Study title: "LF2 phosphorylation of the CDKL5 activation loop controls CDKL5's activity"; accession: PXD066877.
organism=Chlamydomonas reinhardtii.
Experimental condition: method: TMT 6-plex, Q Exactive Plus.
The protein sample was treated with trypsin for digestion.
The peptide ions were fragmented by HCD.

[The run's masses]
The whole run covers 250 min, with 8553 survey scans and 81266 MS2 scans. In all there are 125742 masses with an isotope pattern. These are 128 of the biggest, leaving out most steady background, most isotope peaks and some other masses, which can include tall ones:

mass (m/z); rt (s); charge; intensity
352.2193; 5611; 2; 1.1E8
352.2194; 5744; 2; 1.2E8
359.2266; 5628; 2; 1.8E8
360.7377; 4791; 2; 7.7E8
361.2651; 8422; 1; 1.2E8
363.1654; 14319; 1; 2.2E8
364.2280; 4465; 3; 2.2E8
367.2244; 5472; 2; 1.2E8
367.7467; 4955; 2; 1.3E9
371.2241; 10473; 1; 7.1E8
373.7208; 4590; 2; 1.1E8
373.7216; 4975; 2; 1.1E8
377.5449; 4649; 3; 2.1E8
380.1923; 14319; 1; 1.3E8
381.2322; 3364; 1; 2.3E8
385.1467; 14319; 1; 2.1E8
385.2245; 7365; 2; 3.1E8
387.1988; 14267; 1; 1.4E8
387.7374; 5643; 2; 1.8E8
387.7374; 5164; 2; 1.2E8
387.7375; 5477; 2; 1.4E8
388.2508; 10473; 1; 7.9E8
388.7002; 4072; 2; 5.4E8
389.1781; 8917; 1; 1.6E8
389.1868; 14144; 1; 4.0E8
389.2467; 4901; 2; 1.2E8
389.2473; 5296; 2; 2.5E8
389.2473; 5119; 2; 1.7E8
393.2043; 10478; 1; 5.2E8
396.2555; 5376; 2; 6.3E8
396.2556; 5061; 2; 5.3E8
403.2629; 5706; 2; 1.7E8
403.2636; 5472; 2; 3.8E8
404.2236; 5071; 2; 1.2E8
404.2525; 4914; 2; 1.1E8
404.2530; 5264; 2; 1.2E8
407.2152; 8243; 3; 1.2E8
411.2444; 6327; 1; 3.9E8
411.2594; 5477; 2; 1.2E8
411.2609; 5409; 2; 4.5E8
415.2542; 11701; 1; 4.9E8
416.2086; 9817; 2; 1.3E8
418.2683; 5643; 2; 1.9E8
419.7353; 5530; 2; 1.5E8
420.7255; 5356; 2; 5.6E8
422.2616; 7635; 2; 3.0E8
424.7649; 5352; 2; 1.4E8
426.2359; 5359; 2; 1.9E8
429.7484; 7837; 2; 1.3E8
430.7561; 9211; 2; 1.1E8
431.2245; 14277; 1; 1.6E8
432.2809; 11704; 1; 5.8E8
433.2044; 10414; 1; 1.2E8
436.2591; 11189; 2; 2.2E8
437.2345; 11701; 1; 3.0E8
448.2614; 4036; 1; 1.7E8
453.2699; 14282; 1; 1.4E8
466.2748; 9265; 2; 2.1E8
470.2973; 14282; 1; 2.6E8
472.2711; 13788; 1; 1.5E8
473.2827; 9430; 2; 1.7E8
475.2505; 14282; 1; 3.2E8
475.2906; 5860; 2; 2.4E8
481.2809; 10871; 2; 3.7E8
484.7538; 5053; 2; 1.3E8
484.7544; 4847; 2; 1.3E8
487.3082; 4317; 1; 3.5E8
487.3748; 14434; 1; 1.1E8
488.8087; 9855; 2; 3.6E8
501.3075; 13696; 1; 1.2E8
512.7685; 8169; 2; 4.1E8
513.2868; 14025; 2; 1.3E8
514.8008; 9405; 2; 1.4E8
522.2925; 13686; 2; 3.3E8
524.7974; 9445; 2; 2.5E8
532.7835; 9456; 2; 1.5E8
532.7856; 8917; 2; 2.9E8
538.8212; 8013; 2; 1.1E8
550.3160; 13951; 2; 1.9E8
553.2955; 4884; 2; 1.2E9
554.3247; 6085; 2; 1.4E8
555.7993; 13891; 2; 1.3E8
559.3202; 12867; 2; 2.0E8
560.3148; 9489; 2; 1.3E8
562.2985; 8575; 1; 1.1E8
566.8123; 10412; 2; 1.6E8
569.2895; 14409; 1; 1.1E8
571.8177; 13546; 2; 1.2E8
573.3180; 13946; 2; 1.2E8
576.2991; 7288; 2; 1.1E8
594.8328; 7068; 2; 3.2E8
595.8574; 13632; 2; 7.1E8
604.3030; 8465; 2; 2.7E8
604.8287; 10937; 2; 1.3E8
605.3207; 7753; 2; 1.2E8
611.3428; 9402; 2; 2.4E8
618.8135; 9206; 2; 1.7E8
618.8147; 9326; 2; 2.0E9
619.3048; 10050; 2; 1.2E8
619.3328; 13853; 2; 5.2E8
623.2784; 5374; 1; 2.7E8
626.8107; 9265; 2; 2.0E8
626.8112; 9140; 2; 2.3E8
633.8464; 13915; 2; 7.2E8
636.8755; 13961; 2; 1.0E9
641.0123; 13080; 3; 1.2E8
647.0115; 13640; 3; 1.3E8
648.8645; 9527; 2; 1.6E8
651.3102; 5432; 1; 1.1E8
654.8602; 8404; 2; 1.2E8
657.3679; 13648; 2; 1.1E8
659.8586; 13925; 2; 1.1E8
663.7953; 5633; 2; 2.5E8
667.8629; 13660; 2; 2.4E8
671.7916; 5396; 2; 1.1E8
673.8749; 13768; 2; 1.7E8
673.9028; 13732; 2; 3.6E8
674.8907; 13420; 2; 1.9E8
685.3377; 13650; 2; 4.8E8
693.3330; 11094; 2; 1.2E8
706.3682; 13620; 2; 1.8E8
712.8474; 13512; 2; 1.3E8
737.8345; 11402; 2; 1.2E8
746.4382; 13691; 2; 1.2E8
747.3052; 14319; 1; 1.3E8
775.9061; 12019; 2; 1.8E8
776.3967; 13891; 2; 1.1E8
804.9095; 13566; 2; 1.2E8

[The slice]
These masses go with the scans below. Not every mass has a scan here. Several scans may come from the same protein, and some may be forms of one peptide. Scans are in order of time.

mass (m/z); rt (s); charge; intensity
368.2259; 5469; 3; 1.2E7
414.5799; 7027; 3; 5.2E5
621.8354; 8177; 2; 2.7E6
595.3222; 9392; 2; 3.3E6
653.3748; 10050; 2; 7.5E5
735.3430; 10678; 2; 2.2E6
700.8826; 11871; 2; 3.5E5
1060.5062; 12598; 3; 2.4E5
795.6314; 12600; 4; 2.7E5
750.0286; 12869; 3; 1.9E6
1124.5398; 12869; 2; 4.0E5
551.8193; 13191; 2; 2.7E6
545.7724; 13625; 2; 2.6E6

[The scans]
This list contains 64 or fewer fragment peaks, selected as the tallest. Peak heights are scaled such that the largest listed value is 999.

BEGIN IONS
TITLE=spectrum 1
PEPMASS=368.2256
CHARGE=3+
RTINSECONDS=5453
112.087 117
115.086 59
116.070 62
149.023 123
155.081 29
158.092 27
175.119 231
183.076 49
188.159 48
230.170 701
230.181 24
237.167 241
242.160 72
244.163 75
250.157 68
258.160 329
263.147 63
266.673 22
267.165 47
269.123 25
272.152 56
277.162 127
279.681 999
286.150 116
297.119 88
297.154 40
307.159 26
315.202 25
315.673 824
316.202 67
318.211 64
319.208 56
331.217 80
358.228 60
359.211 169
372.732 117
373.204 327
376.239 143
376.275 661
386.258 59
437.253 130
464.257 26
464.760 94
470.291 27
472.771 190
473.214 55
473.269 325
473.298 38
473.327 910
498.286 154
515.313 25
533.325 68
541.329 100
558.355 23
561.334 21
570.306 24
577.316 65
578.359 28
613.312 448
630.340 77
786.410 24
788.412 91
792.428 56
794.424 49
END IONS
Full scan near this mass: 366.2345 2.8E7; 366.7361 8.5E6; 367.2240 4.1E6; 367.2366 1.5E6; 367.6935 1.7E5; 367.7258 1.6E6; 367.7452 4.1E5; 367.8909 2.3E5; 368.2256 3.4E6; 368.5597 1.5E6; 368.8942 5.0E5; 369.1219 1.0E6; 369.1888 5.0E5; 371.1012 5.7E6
Annotated peaks: -
Top hit: unassigned

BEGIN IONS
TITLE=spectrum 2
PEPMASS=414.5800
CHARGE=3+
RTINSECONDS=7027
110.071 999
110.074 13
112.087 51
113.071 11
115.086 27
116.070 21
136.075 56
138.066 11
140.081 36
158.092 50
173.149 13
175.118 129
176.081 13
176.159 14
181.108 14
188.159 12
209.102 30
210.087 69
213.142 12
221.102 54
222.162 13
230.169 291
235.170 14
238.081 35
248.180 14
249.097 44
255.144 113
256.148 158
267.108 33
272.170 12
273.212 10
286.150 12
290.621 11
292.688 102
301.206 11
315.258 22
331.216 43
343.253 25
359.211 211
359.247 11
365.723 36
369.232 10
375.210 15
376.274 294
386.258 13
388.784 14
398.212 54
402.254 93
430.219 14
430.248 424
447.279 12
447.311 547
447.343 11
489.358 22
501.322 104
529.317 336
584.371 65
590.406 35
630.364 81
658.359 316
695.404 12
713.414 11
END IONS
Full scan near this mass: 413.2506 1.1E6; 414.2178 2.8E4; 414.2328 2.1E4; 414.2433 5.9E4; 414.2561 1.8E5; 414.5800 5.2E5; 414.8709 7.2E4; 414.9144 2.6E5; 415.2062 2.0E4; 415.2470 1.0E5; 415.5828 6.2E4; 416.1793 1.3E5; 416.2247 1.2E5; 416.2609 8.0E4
Annotated peaks: 376.274 [y1], 447.311 [y2], 584.371 [y3], 292.688 [y3 2+], 713.414 [y4], 359.211 [b1], 430.248 [b2], 529.317 [b3], 658.359 [b4], 398.212 [b5 2+], 359.247 [y1-NH3], 695.404 [y4-H2O], 331.216 [a1], 402.254 [a2], 501.322 [a3], 630.364 [a4], 181.108 [internal-HA-CO], 209.102 [internal-HA], 249.097 [internal-EH-H2O], 267.108 [internal-EH], 110.071 [imm. H], 230.169 [intact tag]
Top hit: (+229.16)-EAVEHAK(+229.16)
P(correct): 0.99
From: Ubiquitin thioesterase OTU (CHLRE_09g409050v5, A0A2K3DFG9)

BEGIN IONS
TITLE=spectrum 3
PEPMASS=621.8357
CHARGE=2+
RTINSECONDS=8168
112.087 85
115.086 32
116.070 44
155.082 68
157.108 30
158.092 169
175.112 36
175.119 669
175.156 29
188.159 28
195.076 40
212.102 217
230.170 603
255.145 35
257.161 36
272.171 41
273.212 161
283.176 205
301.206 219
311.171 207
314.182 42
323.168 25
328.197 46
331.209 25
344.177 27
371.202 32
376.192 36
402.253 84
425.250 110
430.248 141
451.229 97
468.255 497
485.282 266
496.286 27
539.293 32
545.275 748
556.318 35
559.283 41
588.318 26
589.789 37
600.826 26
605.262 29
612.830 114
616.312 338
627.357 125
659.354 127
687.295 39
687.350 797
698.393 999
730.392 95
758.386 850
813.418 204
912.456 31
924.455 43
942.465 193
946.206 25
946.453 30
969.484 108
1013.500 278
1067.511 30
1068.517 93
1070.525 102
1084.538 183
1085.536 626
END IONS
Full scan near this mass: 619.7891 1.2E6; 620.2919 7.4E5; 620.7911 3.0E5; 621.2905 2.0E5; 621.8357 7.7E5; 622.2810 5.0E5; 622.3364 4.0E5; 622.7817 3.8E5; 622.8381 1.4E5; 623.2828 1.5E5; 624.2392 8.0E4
Annotated peaks: 175.119 [y1], 331.209 [y3], 485.282 [y5], 556.318 [y6], 627.357 [y7], 314.182 [y7 2+], 698.393 [y8], 813.418 [y9], 942.465 [y10], 301.206 [b1], 430.248 [b2], 545.275 [b3], 616.312 [b4], 687.350 [b5], 758.386 [b6], 912.456 [b8], 969.484 [b9], 157.108 [y1-H2O], 158.092 [y1-NH3], 257.161 [y2-NH3], 371.202 [y4-NH3], 468.255 [y5-NH3], 539.293 [y6-NH3], 924.455 [y10-H2O], 273.212 [a1], 402.253 [a2], 588.318 [a4], 659.354 [a5], 730.392 [a6], 612.830 [prec-H2O 2+], 155.082 [internal-PG], 212.102 [internal-PGG], 311.171 [internal-AAAP], 112.087 [imm. R-NH3], 230.170 [intact tag]
Top hit: (+229.16)-AEDAAAPGGVR
P(correct): 0.99
From: Uncharacterized protein (CHLRE_06g302250v5, A0A2K3DR52)

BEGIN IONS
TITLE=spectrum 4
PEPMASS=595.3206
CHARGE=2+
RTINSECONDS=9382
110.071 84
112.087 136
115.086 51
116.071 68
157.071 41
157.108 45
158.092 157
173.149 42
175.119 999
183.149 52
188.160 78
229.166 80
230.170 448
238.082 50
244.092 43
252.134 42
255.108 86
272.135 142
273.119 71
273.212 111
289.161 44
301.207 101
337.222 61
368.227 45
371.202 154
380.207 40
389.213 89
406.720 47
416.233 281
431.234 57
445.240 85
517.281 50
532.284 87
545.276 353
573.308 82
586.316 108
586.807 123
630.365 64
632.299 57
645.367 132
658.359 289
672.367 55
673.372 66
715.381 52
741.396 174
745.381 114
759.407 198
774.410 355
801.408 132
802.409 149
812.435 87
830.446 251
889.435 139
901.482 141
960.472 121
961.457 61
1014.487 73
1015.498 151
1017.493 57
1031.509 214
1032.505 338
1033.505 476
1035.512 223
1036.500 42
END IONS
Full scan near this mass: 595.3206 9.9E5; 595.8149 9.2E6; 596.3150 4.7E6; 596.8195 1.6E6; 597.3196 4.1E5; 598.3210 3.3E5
Annotated peaks: 175.119 [y1], 289.161 [y2], 431.234 [y4], 532.284 [y5], 645.367 [y6], 774.410 [y7], 889.435 [y8], 301.207 [b1], 416.233 [b2], 545.276 [b3], 658.359 [b4], 759.407 [b5], 830.446 [b6], 901.482 [b7], 157.108 [y1-H2O], 158.092 [y1-NH3], 272.135 [y2-NH3], 741.396 [b5-H2O], 812.435 [b6-H2O], 273.212 [a1], 517.281 [a3], 630.365 [a4], 586.316 [prec-H2O 2+], 586.807 [prec-NH3 2+], 112.087 [imm. R-NH3], 230.170 [intact tag]
Top hit: (+229.16)-ADELTAANR
P(correct): 0.99
From: Association with the SNF1 complex (ASC) domain-containing protein (CHLRE_10g457500v5, A8I0Q1)
Likely also present: (+229.16)-SELGGEVDR (2+), giving 389.213 [y3], 632.299 [y6], 673.372 [b5], 745.381 [y7], 802.409 [b6]

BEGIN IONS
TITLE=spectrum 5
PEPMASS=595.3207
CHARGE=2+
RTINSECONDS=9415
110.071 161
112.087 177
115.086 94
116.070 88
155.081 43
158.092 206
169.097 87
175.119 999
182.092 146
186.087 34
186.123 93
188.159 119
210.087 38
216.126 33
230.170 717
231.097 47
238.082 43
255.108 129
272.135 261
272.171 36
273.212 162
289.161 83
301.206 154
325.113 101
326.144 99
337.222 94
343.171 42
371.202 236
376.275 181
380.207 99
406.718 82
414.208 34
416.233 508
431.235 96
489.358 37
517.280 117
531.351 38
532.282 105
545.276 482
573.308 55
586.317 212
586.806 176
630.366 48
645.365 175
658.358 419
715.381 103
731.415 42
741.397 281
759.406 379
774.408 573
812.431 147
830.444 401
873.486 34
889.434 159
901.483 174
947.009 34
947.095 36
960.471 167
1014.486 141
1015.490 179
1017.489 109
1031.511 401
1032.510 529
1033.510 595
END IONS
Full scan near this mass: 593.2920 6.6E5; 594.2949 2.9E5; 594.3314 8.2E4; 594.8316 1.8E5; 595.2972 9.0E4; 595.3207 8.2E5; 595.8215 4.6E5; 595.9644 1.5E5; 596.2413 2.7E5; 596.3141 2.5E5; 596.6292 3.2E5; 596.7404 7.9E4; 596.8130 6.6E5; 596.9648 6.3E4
The same precursor as scan 4. Recurring here: scan 4's b7, y1, y2, y4, y5, y6, y7 and y8.
Annotated peaks: 175.119 [y1], 289.161 [y2], 431.235 [y4], 532.282 [y5], 645.365 [y6], 774.408 [y7], 889.434 [y8], 301.206 [b1], 416.233 [b2], 545.276 [b3], 658.358 [b4], 759.406 [b5], 830.444 [b6], 901.483 [b7], 158.092 [y1-NH3], 272.135 [y2-NH3], 343.171 [y3-NH3], 414.208 [y4-NH3], 741.397 [b5-H2O], 812.431 [b6-H2O], 273.212 [a1], 517.280 [a3], 630.366 [a4], 731.415 [a5], 873.486 [a7], 586.317 [prec-H2O 2+], 586.806 [prec-NH3 2+], 186.087 [internal-AN], 112.087 [imm. R-NH3], 230.170 [intact tag]
Top hit: (+229.16)-ADELTAANR
P(correct): 0.99
From: Association with the SNF1 complex (ASC) domain-containing protein (CHLRE_10g457500v5, A8I0Q1)

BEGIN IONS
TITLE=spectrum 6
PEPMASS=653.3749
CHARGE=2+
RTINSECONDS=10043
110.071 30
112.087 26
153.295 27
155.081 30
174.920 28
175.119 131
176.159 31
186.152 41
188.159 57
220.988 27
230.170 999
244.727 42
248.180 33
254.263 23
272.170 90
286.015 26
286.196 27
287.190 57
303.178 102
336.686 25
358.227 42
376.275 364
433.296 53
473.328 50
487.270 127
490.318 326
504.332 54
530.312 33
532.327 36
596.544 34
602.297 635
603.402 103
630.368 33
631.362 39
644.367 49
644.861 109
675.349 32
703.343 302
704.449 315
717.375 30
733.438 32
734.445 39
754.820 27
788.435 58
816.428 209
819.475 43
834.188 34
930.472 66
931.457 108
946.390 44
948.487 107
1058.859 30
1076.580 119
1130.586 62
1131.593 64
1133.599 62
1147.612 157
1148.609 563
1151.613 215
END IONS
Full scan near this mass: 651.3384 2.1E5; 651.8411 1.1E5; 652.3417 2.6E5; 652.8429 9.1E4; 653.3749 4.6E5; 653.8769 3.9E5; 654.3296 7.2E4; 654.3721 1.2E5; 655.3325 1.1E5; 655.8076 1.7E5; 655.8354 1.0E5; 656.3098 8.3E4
Annotated peaks: 376.275 [y1], 490.318 [y2], 603.402 [y3], 704.449 [y4], 819.475 [y5], 287.190 [b1], 358.227 [b2], 487.270 [b3], 602.297 [b4], 703.343 [b5], 816.428 [b6], 930.472 [b7], 675.349 [a5], 788.435 [a6], 644.367 [prec-H2O 2+], 644.861 [prec-NH3 2+], 230.170 [intact tag]
Top hit: (+229.16)-GAEDTINK(+229.16)
P(correct): 0.99
From: Uncharacterized protein (CHLRE_14g614350v5, A8JAP8)

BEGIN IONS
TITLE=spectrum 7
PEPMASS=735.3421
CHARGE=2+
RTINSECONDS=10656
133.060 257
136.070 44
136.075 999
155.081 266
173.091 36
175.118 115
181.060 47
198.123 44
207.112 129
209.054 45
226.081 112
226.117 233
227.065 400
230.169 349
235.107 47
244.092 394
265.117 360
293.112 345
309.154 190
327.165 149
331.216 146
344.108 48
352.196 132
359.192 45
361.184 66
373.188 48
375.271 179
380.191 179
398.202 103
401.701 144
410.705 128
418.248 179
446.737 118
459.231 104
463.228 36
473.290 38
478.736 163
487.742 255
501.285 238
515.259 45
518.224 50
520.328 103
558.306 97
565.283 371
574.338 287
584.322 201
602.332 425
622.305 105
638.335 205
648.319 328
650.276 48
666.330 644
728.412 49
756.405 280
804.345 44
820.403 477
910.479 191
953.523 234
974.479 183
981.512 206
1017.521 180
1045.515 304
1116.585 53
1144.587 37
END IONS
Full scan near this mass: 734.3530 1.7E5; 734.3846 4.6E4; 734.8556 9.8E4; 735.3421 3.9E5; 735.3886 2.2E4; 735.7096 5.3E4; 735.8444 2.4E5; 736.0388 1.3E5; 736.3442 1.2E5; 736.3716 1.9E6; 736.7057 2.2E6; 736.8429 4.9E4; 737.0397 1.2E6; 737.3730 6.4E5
Annotated peaks: 133.060 [y1], 650.276 [y6], 804.345 [y8], 331.216 [b1], 418.248 [b2], 565.283 [b3], 666.330 [b4], 820.403 [b6], 974.479 [b8], 1045.515 [b9], 244.092 [y2-H2O], 501.285 [b3-CH4SO], 602.332 [b4-CH4SO], 648.319 [b4-H2O], 756.405 [b6-CH4SO], 910.479 [b8-CH4SO], 981.512 [b9-CH4SO], 638.335 [a4], 1017.521 [a9], 226.117 [internal-PGA], 309.154 [internal-PGPG], 380.191 [internal-PGPGA], 518.224 [internal-PGAYE], 136.075 [imm. Y], 230.169 [intact tag]
Top hit: (+229.16)-TSM(+15.99)TPGPGAYEN
P(correct): 0.99
From: Uncharacterized protein (CHLRE_03g171800v5, A8IEJ6)

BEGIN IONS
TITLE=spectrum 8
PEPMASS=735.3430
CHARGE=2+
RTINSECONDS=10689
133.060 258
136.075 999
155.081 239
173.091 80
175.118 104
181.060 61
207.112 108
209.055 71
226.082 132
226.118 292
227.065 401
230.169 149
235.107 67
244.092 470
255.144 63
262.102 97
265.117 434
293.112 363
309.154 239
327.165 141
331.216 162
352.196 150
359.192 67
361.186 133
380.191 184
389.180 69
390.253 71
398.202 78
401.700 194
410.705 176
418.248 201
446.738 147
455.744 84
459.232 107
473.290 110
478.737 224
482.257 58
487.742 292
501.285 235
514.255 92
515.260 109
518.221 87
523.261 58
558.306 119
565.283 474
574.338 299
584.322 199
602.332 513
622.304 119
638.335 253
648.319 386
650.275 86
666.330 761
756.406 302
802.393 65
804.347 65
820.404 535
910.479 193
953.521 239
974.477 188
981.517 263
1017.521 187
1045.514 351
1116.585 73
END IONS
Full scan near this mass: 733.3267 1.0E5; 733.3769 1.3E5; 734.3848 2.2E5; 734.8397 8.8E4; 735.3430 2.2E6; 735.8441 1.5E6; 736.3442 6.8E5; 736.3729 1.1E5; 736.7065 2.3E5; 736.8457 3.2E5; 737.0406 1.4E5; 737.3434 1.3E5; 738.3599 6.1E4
The same precursor as scan 7. Recurring here: scan 7's b3, b4, b6, b8, b9, y1, y6 and y8.
Annotated peaks: 133.060 [y1], 262.102 [y2], 650.275 [y6], 804.347 [y8], 331.216 [b1], 418.248 [b2], 565.283 [b3], 666.330 [b4], 820.404 [b6], 974.477 [b8], 1045.514 [b9], 244.092 [y2-H2O], 501.285 [b3-CH4SO], 602.332 [b4-CH4SO], 648.319 [b4-H2O], 756.406 [b6-CH4SO], 802.393 [b6-H2O], 910.479 [b8-CH4SO], 981.517 [b9-CH4SO], 390.253 [a2], 638.335 [a4], 1017.521 [a9], 226.118 [internal-PGA], 309.154 [internal-PGPG], 380.191 [internal-PGPGA], 389.180 [internal-PGAY], 518.221 [internal-PGAYE], 136.075 [imm. Y], 230.169 [intact tag]
Top hit: (+229.16)-TSM(+15.99)TPGPGAYEN
P(correct): 0.99
From: Uncharacterized protein (CHLRE_03g171800v5, A8IEJ6)

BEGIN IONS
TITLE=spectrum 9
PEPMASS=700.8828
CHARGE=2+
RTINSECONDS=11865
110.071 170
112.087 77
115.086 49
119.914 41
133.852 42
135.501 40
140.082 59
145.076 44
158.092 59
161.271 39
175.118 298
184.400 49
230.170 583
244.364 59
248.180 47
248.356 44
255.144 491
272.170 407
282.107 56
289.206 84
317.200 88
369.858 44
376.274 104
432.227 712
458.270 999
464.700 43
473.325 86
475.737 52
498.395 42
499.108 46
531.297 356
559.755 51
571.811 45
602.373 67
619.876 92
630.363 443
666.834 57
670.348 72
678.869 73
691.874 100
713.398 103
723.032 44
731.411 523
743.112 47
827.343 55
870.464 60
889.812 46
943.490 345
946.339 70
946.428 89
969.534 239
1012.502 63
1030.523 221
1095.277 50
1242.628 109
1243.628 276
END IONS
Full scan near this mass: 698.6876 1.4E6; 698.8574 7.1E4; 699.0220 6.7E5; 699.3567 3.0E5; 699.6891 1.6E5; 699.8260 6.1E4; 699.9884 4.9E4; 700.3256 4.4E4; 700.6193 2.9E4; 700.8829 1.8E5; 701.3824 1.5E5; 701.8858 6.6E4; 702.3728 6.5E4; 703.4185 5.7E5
Annotated peaks: 175.118 [y1], 272.170 [y2], 458.270 [y4], 670.348 [y6], 870.464 [y8], 969.534 [y9], 317.200 [b1], 432.227 [b2], 531.297 [b3], 630.363 [b4], 731.411 [b5], 943.490 [b7], 1030.523 [b8], 158.092 [y1-NH3], 255.144 [y2-NH3], 713.398 [b5-H2O], 1012.502 [b8-H2O], 289.206 [a1], 691.874 [prec-H2O 2+], 112.087 [imm. R-NH3], 230.170 [intact tag]
Top hit: (+229.16)-SDVVTPDSVPR
P(correct): 0.99
From: Uncharacterized protein (CHLRE_14g614350v5, A8JAP8)

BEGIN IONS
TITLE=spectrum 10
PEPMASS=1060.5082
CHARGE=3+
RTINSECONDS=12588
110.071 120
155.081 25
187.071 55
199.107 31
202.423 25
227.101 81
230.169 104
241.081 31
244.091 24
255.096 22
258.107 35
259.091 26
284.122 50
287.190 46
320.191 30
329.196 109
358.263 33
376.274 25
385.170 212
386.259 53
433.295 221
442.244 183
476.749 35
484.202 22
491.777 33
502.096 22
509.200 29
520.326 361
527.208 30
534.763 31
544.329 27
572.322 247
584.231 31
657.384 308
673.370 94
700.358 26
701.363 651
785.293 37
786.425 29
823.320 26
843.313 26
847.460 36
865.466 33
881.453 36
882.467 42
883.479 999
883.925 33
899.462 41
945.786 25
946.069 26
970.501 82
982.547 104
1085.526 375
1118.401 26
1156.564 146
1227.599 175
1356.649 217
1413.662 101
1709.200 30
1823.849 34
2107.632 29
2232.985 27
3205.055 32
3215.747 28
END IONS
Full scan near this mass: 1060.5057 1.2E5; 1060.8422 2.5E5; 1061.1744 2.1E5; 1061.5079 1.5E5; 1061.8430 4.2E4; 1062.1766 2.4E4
Annotated peaks: 376.274 [y1], 433.295 [y2], 520.326 [y3], 657.384 [y4], 329.196 [y4 2+], 786.425 [y5], 883.479 [y6], 442.244 [y6 2+], 982.547 [y7], 491.777 [y7 2+], 883.925 [y15 2+], 1823.849 [y16], 287.190 [b1], 386.259 [b2], 572.322 [b4], 701.363 [b5], 899.462 [b7], 970.501 [b8], 1085.526 [b9], 1156.564 [b10], 1227.599 [b11], 1356.649 [b12], 1413.662 [b13], 320.191 [y4-H2O 2+], 865.466 [y6-H2O], 881.453 [b7-H2O], 358.263 [a2], 544.329 [a4], 673.370 [a5], 155.081 [internal-GP], 187.071 [internal-GE], 199.107 [internal-PT], 227.101 [internal-EP], 241.081 [internal-EE-H2O], 244.091 [internal-EGG], 258.107 [internal-ADA], 259.091 [internal-EE], 284.122 [internal-EGP], 385.170 [internal-PTAD], 527.208 [internal-PEGGGE], 110.071 [imm. H], 230.169 [intact tag]
Top hit: (+229.16)-GVGEEPTADAAEGPEGGGEEEVPEHSGK(+229.16)
P(correct): 0.99
From: Uncharacterized protein (CHLRE_06g308650v5, A0A2K3DRI4)

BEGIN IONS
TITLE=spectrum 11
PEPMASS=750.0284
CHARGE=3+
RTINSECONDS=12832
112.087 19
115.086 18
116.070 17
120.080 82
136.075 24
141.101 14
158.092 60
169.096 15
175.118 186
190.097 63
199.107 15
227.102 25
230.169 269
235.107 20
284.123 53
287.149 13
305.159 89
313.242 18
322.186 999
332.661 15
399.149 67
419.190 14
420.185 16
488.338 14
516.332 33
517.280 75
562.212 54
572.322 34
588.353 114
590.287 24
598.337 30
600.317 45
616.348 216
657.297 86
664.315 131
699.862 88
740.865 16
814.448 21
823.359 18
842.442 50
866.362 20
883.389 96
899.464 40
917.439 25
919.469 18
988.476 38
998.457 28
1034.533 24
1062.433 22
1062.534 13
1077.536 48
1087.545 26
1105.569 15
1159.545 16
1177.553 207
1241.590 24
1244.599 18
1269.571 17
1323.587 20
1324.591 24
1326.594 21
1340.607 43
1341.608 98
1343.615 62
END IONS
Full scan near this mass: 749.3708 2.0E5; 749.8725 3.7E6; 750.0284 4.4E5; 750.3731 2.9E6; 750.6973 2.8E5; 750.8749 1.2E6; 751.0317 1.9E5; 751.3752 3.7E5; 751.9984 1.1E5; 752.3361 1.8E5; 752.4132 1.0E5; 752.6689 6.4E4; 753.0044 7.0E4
Annotated peaks: 175.118 [y1], 590.287 [y5], 917.439 [y8], 988.476 [y9], 1087.545 [y10], 517.280 [b3], 664.315 [b4], 158.092 [y1-NH3], 600.317 [b4-CH4SO], 998.457 [b8-CH4SO], 112.087 [imm. R-NH3], 230.169 [intact tag]
Top hit: (+229.16)-DTAM(+15.99)PADDVVANNVANTER
P(correct): 0.90
From: Nuclear gene (Q39605)

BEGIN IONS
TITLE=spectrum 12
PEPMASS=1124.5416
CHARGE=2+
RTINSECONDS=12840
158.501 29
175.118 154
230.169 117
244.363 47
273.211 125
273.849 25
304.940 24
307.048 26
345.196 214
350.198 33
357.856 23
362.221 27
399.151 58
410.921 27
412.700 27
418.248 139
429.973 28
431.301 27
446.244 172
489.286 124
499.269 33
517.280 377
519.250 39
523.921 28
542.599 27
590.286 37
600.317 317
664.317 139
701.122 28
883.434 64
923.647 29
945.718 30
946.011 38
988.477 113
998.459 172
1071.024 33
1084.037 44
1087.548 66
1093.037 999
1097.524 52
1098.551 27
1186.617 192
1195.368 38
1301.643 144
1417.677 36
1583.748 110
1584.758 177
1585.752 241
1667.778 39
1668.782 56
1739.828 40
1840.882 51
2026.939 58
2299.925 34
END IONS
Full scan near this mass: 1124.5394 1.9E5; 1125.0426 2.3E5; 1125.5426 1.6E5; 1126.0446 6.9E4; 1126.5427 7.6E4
Same neutral mass as scan 11, at another charge and at about the same time. Recurring here: that scan's b3, b4, y1, y5, y9 and y10.
Annotated peaks: 175.118 [y1], 519.250 [y4], 590.286 [y5], 988.477 [y9], 1087.548 [y10], 1186.617 [y11], 1301.643 [y12], 1584.758 [y15], 345.196 [b1], 446.244 [b2], 517.280 [b3], 664.317 [b4], 499.269 [b3-H2O], 600.317 [b4-CH4SO], 883.434 [b7-CH4SO], 998.459 [b8-CH4SO], 1097.524 [b9-CH4SO], 418.248 [a2], 489.286 [a3], 399.151 [internal-PADD], 230.169 [intact tag], 1585.752 [y15 iso1]
Top hit: (+229.16)-DTAM(+15.99)PADDVVANNVANTER
P(correct): 0.99
From: Nuclear gene (Q39605)

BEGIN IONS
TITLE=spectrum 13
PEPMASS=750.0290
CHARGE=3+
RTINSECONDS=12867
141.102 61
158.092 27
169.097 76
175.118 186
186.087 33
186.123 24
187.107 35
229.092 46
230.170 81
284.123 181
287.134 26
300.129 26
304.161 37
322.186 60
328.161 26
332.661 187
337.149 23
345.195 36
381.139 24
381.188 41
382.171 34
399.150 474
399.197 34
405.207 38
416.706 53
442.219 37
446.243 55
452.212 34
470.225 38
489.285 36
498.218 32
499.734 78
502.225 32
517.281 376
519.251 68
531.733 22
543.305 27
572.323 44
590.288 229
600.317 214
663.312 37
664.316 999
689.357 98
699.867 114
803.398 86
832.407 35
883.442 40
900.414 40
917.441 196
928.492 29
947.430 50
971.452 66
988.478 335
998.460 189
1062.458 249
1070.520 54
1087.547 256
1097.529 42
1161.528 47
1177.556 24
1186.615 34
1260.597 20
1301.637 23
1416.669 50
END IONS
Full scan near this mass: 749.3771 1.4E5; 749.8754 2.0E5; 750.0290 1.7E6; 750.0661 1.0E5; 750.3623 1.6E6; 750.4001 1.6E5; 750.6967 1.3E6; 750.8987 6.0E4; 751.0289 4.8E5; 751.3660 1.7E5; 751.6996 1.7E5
Same precursor as scan 11. The peaks in common include that scan's b3, b4, y1, y5, y8, y9 and y10.
Annotated peaks: 175.118 [y1], 304.161 [y2], 405.207 [y3], 519.251 [y4], 590.288 [y5], 689.357 [y6], 803.398 [y7], 917.441 [y8], 988.478 [y9], 1087.547 [y10], 1186.615 [y11], 1301.637 [y12], 1416.669 [y13], 345.195 [b1], 446.243 [b2], 517.281 [b3], 664.316 [b4], 832.407 [b6], 947.430 [b7], 1062.458 [b8], 1161.528 [b9], 1260.597 [b10], 158.092 [y1-NH3], 287.134 [y2-NH3], 502.225 [y4-NH3], 900.414 [y8-NH3], 971.452 [y9-NH3], 1070.520 [y10-NH3], 600.317 [b4-CH4SO], 998.460 [b8-CH4SO], 1097.529 [b9-CH4SO], 489.285 [a3], 141.102 [internal-PA-CO], 169.097 [internal-PA], 186.087 [internal-AN], 229.092 [internal-NN], 284.123 [internal-PAD], 300.129 [internal-ANN], 328.161 [internal-NNV], 399.150 [internal-PADD], 399.197 [internal-VANN], 498.218 [internal-PADDV], 230.170 [intact tag]
Top hit: (+229.16)-DTAM(+15.99)PADDVVANNVANTER
P(correct): 0.99
From: Nuclear gene (Q39605)

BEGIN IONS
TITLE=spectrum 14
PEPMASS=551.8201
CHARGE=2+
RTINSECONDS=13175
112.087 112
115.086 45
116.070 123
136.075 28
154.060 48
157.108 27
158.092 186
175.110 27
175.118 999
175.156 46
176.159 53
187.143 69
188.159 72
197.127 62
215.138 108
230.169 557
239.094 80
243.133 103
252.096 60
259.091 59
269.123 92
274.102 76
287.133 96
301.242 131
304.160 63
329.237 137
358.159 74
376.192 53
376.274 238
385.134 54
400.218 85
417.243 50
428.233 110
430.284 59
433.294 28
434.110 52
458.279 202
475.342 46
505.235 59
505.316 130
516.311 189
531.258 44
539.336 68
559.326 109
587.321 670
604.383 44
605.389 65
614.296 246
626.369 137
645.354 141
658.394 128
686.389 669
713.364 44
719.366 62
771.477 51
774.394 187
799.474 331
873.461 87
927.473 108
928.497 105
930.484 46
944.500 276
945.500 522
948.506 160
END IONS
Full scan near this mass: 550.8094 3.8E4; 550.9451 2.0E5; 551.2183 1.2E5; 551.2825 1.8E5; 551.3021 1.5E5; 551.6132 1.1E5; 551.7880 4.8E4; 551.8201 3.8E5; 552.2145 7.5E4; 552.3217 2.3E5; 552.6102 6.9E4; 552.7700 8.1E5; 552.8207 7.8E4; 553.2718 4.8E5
Annotated peaks: 175.118 [y1], 304.160 [y2], 417.243 [y3], 516.311 [y4], 645.354 [y5], 774.394 [y6], 329.237 [b1], 458.279 [b2], 587.321 [b3], 686.389 [b4], 799.474 [b5], 157.108 [y1-H2O], 158.092 [y1-NH3], 287.133 [y2-NH3], 400.218 [y3-NH3], 301.242 [a1], 430.284 [a2], 559.326 [a3], 658.394 [a4], 771.477 [a5], 215.138 [internal-LE-CO], 243.133 [internal-LE], 259.091 [internal-EE], 358.159 [internal-EEV], 112.087 [imm. R-NH3], 230.169 [intact tag]
Top hit: (+229.16)-VEEVLER
P(correct): 0.99
From: WH1 domain-containing protein (CHLRE_07g339250v5, A0A2K3DKF3)

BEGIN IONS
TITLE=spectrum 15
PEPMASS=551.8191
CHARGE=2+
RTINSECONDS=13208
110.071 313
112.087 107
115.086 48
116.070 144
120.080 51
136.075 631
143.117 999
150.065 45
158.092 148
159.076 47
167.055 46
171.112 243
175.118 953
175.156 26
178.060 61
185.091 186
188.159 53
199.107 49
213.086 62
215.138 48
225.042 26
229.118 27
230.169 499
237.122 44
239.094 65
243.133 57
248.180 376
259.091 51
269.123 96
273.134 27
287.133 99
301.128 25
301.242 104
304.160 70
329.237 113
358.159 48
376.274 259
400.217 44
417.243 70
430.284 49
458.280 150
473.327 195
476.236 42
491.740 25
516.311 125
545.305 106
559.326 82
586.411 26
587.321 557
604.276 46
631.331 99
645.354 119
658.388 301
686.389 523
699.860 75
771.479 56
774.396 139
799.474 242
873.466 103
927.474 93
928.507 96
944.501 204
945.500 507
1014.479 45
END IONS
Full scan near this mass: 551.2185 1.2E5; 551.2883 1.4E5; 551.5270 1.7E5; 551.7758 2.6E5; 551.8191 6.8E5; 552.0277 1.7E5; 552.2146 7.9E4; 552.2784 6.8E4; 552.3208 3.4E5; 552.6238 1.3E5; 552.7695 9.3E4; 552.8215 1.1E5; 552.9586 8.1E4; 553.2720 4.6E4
Same precursor as scan 14. Recurring here: scan 14's b4, b5, y1, y2, y3, y4, y5 and y6.
Annotated peaks: 175.118 [y1], 304.160 [y2], 417.243 [y3], 516.311 [y4], 645.354 [y5], 774.396 [y6], 329.237 [b1], 458.280 [b2], 587.321 [b3], 686.389 [b4], 799.474 [b5], 928.507 [b6], 158.092 [y1-NH3], 287.133 [y2-NH3], 400.217 [y3-NH3], 301.242 [a1], 430.284 [a2], 559.326 [a3], 771.479 [a5], 358.159 [internal-EEV], 112.087 [imm. R-NH3], 230.169 [intact tag]
Top hit: (+229.16)-VEEVLER
P(correct): 0.99
From: WH1 domain-containing protein (CHLRE_07g339250v5, A0A2K3DKF3)

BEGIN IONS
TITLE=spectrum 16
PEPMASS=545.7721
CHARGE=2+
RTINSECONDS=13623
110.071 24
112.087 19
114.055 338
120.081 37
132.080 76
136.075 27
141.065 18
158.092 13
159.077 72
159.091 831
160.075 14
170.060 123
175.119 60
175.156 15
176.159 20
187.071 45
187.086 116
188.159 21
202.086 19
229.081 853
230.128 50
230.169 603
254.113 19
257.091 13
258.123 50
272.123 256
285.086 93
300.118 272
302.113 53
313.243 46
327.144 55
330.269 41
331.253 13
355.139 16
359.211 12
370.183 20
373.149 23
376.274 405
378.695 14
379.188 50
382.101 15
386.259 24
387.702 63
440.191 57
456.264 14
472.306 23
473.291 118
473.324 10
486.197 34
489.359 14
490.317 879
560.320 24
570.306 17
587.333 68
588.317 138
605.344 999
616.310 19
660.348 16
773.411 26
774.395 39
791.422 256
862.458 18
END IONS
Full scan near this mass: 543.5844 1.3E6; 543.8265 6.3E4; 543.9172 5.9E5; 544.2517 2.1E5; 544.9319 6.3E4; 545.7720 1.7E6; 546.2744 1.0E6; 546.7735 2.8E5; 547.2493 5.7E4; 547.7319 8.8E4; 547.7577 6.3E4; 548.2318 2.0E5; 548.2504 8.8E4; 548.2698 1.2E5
Annotated peaks: 376.274 [y1], 490.317 [y2], 605.344 [y3], 791.422 [y4], 862.458 [y5], 114.055 [b1], 229.081 [b2], 300.118 [b3], 486.197 [b4], 472.306 [y2-H2O], 473.291 [y2-NH3], 587.333 [y3-H2O], 588.317 [y3-NH3], 773.411 [y4-H2O], 774.395 [y4-NH3], 387.702 [y4-NH3 2+], 272.123 [a3], 159.077 [internal-DA-CO], 187.071 [internal-DA], 230.128 [internal-AW-CO], 258.123 [internal-AW], 302.113 [internal-WD], 373.149 [internal-DAW], 159.091 [imm. W], 230.169 [intact tag]
Top hit: (+42.01)-ADAWDNK(+229.16)
P(correct): 0.99
From: Ubiquitin-fold modifier-conjugating enzyme 1 (CHLRE_02g142350v5, A8J0Q5)

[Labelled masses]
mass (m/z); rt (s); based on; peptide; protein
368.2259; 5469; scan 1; no label; -
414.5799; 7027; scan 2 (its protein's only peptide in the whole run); (+229.16)-EAVEHAK(+229.16); Ubiquitin thioesterase OTU (A0A2K3DFG9) (rests on one peptide)
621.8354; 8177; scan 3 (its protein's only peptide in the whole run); (+229.16)-AEDAAAPGGVR; Uncharacterized protein (A0A2K3DR52) (rests on one peptide)
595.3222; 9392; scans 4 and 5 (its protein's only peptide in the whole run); (+229.16)-ADELTAANR; Association with the SNF1 complex (ASC) domain-containing protein (A8I0Q1) (rests on one peptide)
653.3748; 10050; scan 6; (+229.16)-GAEDTINK(+229.16); Uncharacterized protein (A8JAP8)
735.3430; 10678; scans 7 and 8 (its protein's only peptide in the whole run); (+229.16)-TSM(+15.99)TPGPGAYEN; Uncharacterized protein (A8IEJ6) (rests on one peptide)
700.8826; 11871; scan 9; (+229.16)-SDVVTPDSVPR; Uncharacterized protein (A8JAP8)
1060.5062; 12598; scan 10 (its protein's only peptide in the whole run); (+229.16)-GVGEEPTADAAEGPEGGGEEEVPEHSGK(+229.16); Uncharacterized protein (A0A2K3DRI4) (rests on one peptide)
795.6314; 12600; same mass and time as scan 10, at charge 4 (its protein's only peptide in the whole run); (+229.16)-GVGEEPTADAAEGPEGGGEEEVPEHSGK(+229.16); Uncharacterized protein (A0A2K3DRI4) (rests on one peptide)
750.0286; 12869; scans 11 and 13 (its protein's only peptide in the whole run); (+229.16)-DTAM(+15.99)PADDVVANNVANTER; Nuclear gene (Q39605) (rests on one peptide)
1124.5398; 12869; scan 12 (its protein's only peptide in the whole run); (+229.16)-DTAM(+15.99)PADDVVANNVANTER; Nuclear gene (Q39605) (rests on one peptide)
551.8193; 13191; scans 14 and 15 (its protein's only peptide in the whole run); (+229.16)-VEEVLER; WH1 domain-containing protein (A0A2K3DKF3) (rests on one peptide)
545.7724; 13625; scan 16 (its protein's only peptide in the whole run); (+42.01)-ADAWDNK(+229.16); Ubiquitin-fold modifier-conjugating enzyme 1 (A8J0Q5) (rests on one peptide)

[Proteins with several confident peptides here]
- Scans 6 and 9: 2 peptides of Uncharacterized protein (CHLRE_14g614350v5, A8JAP8). These scans cover residues 59-69 and 82-89 of its 141 residues.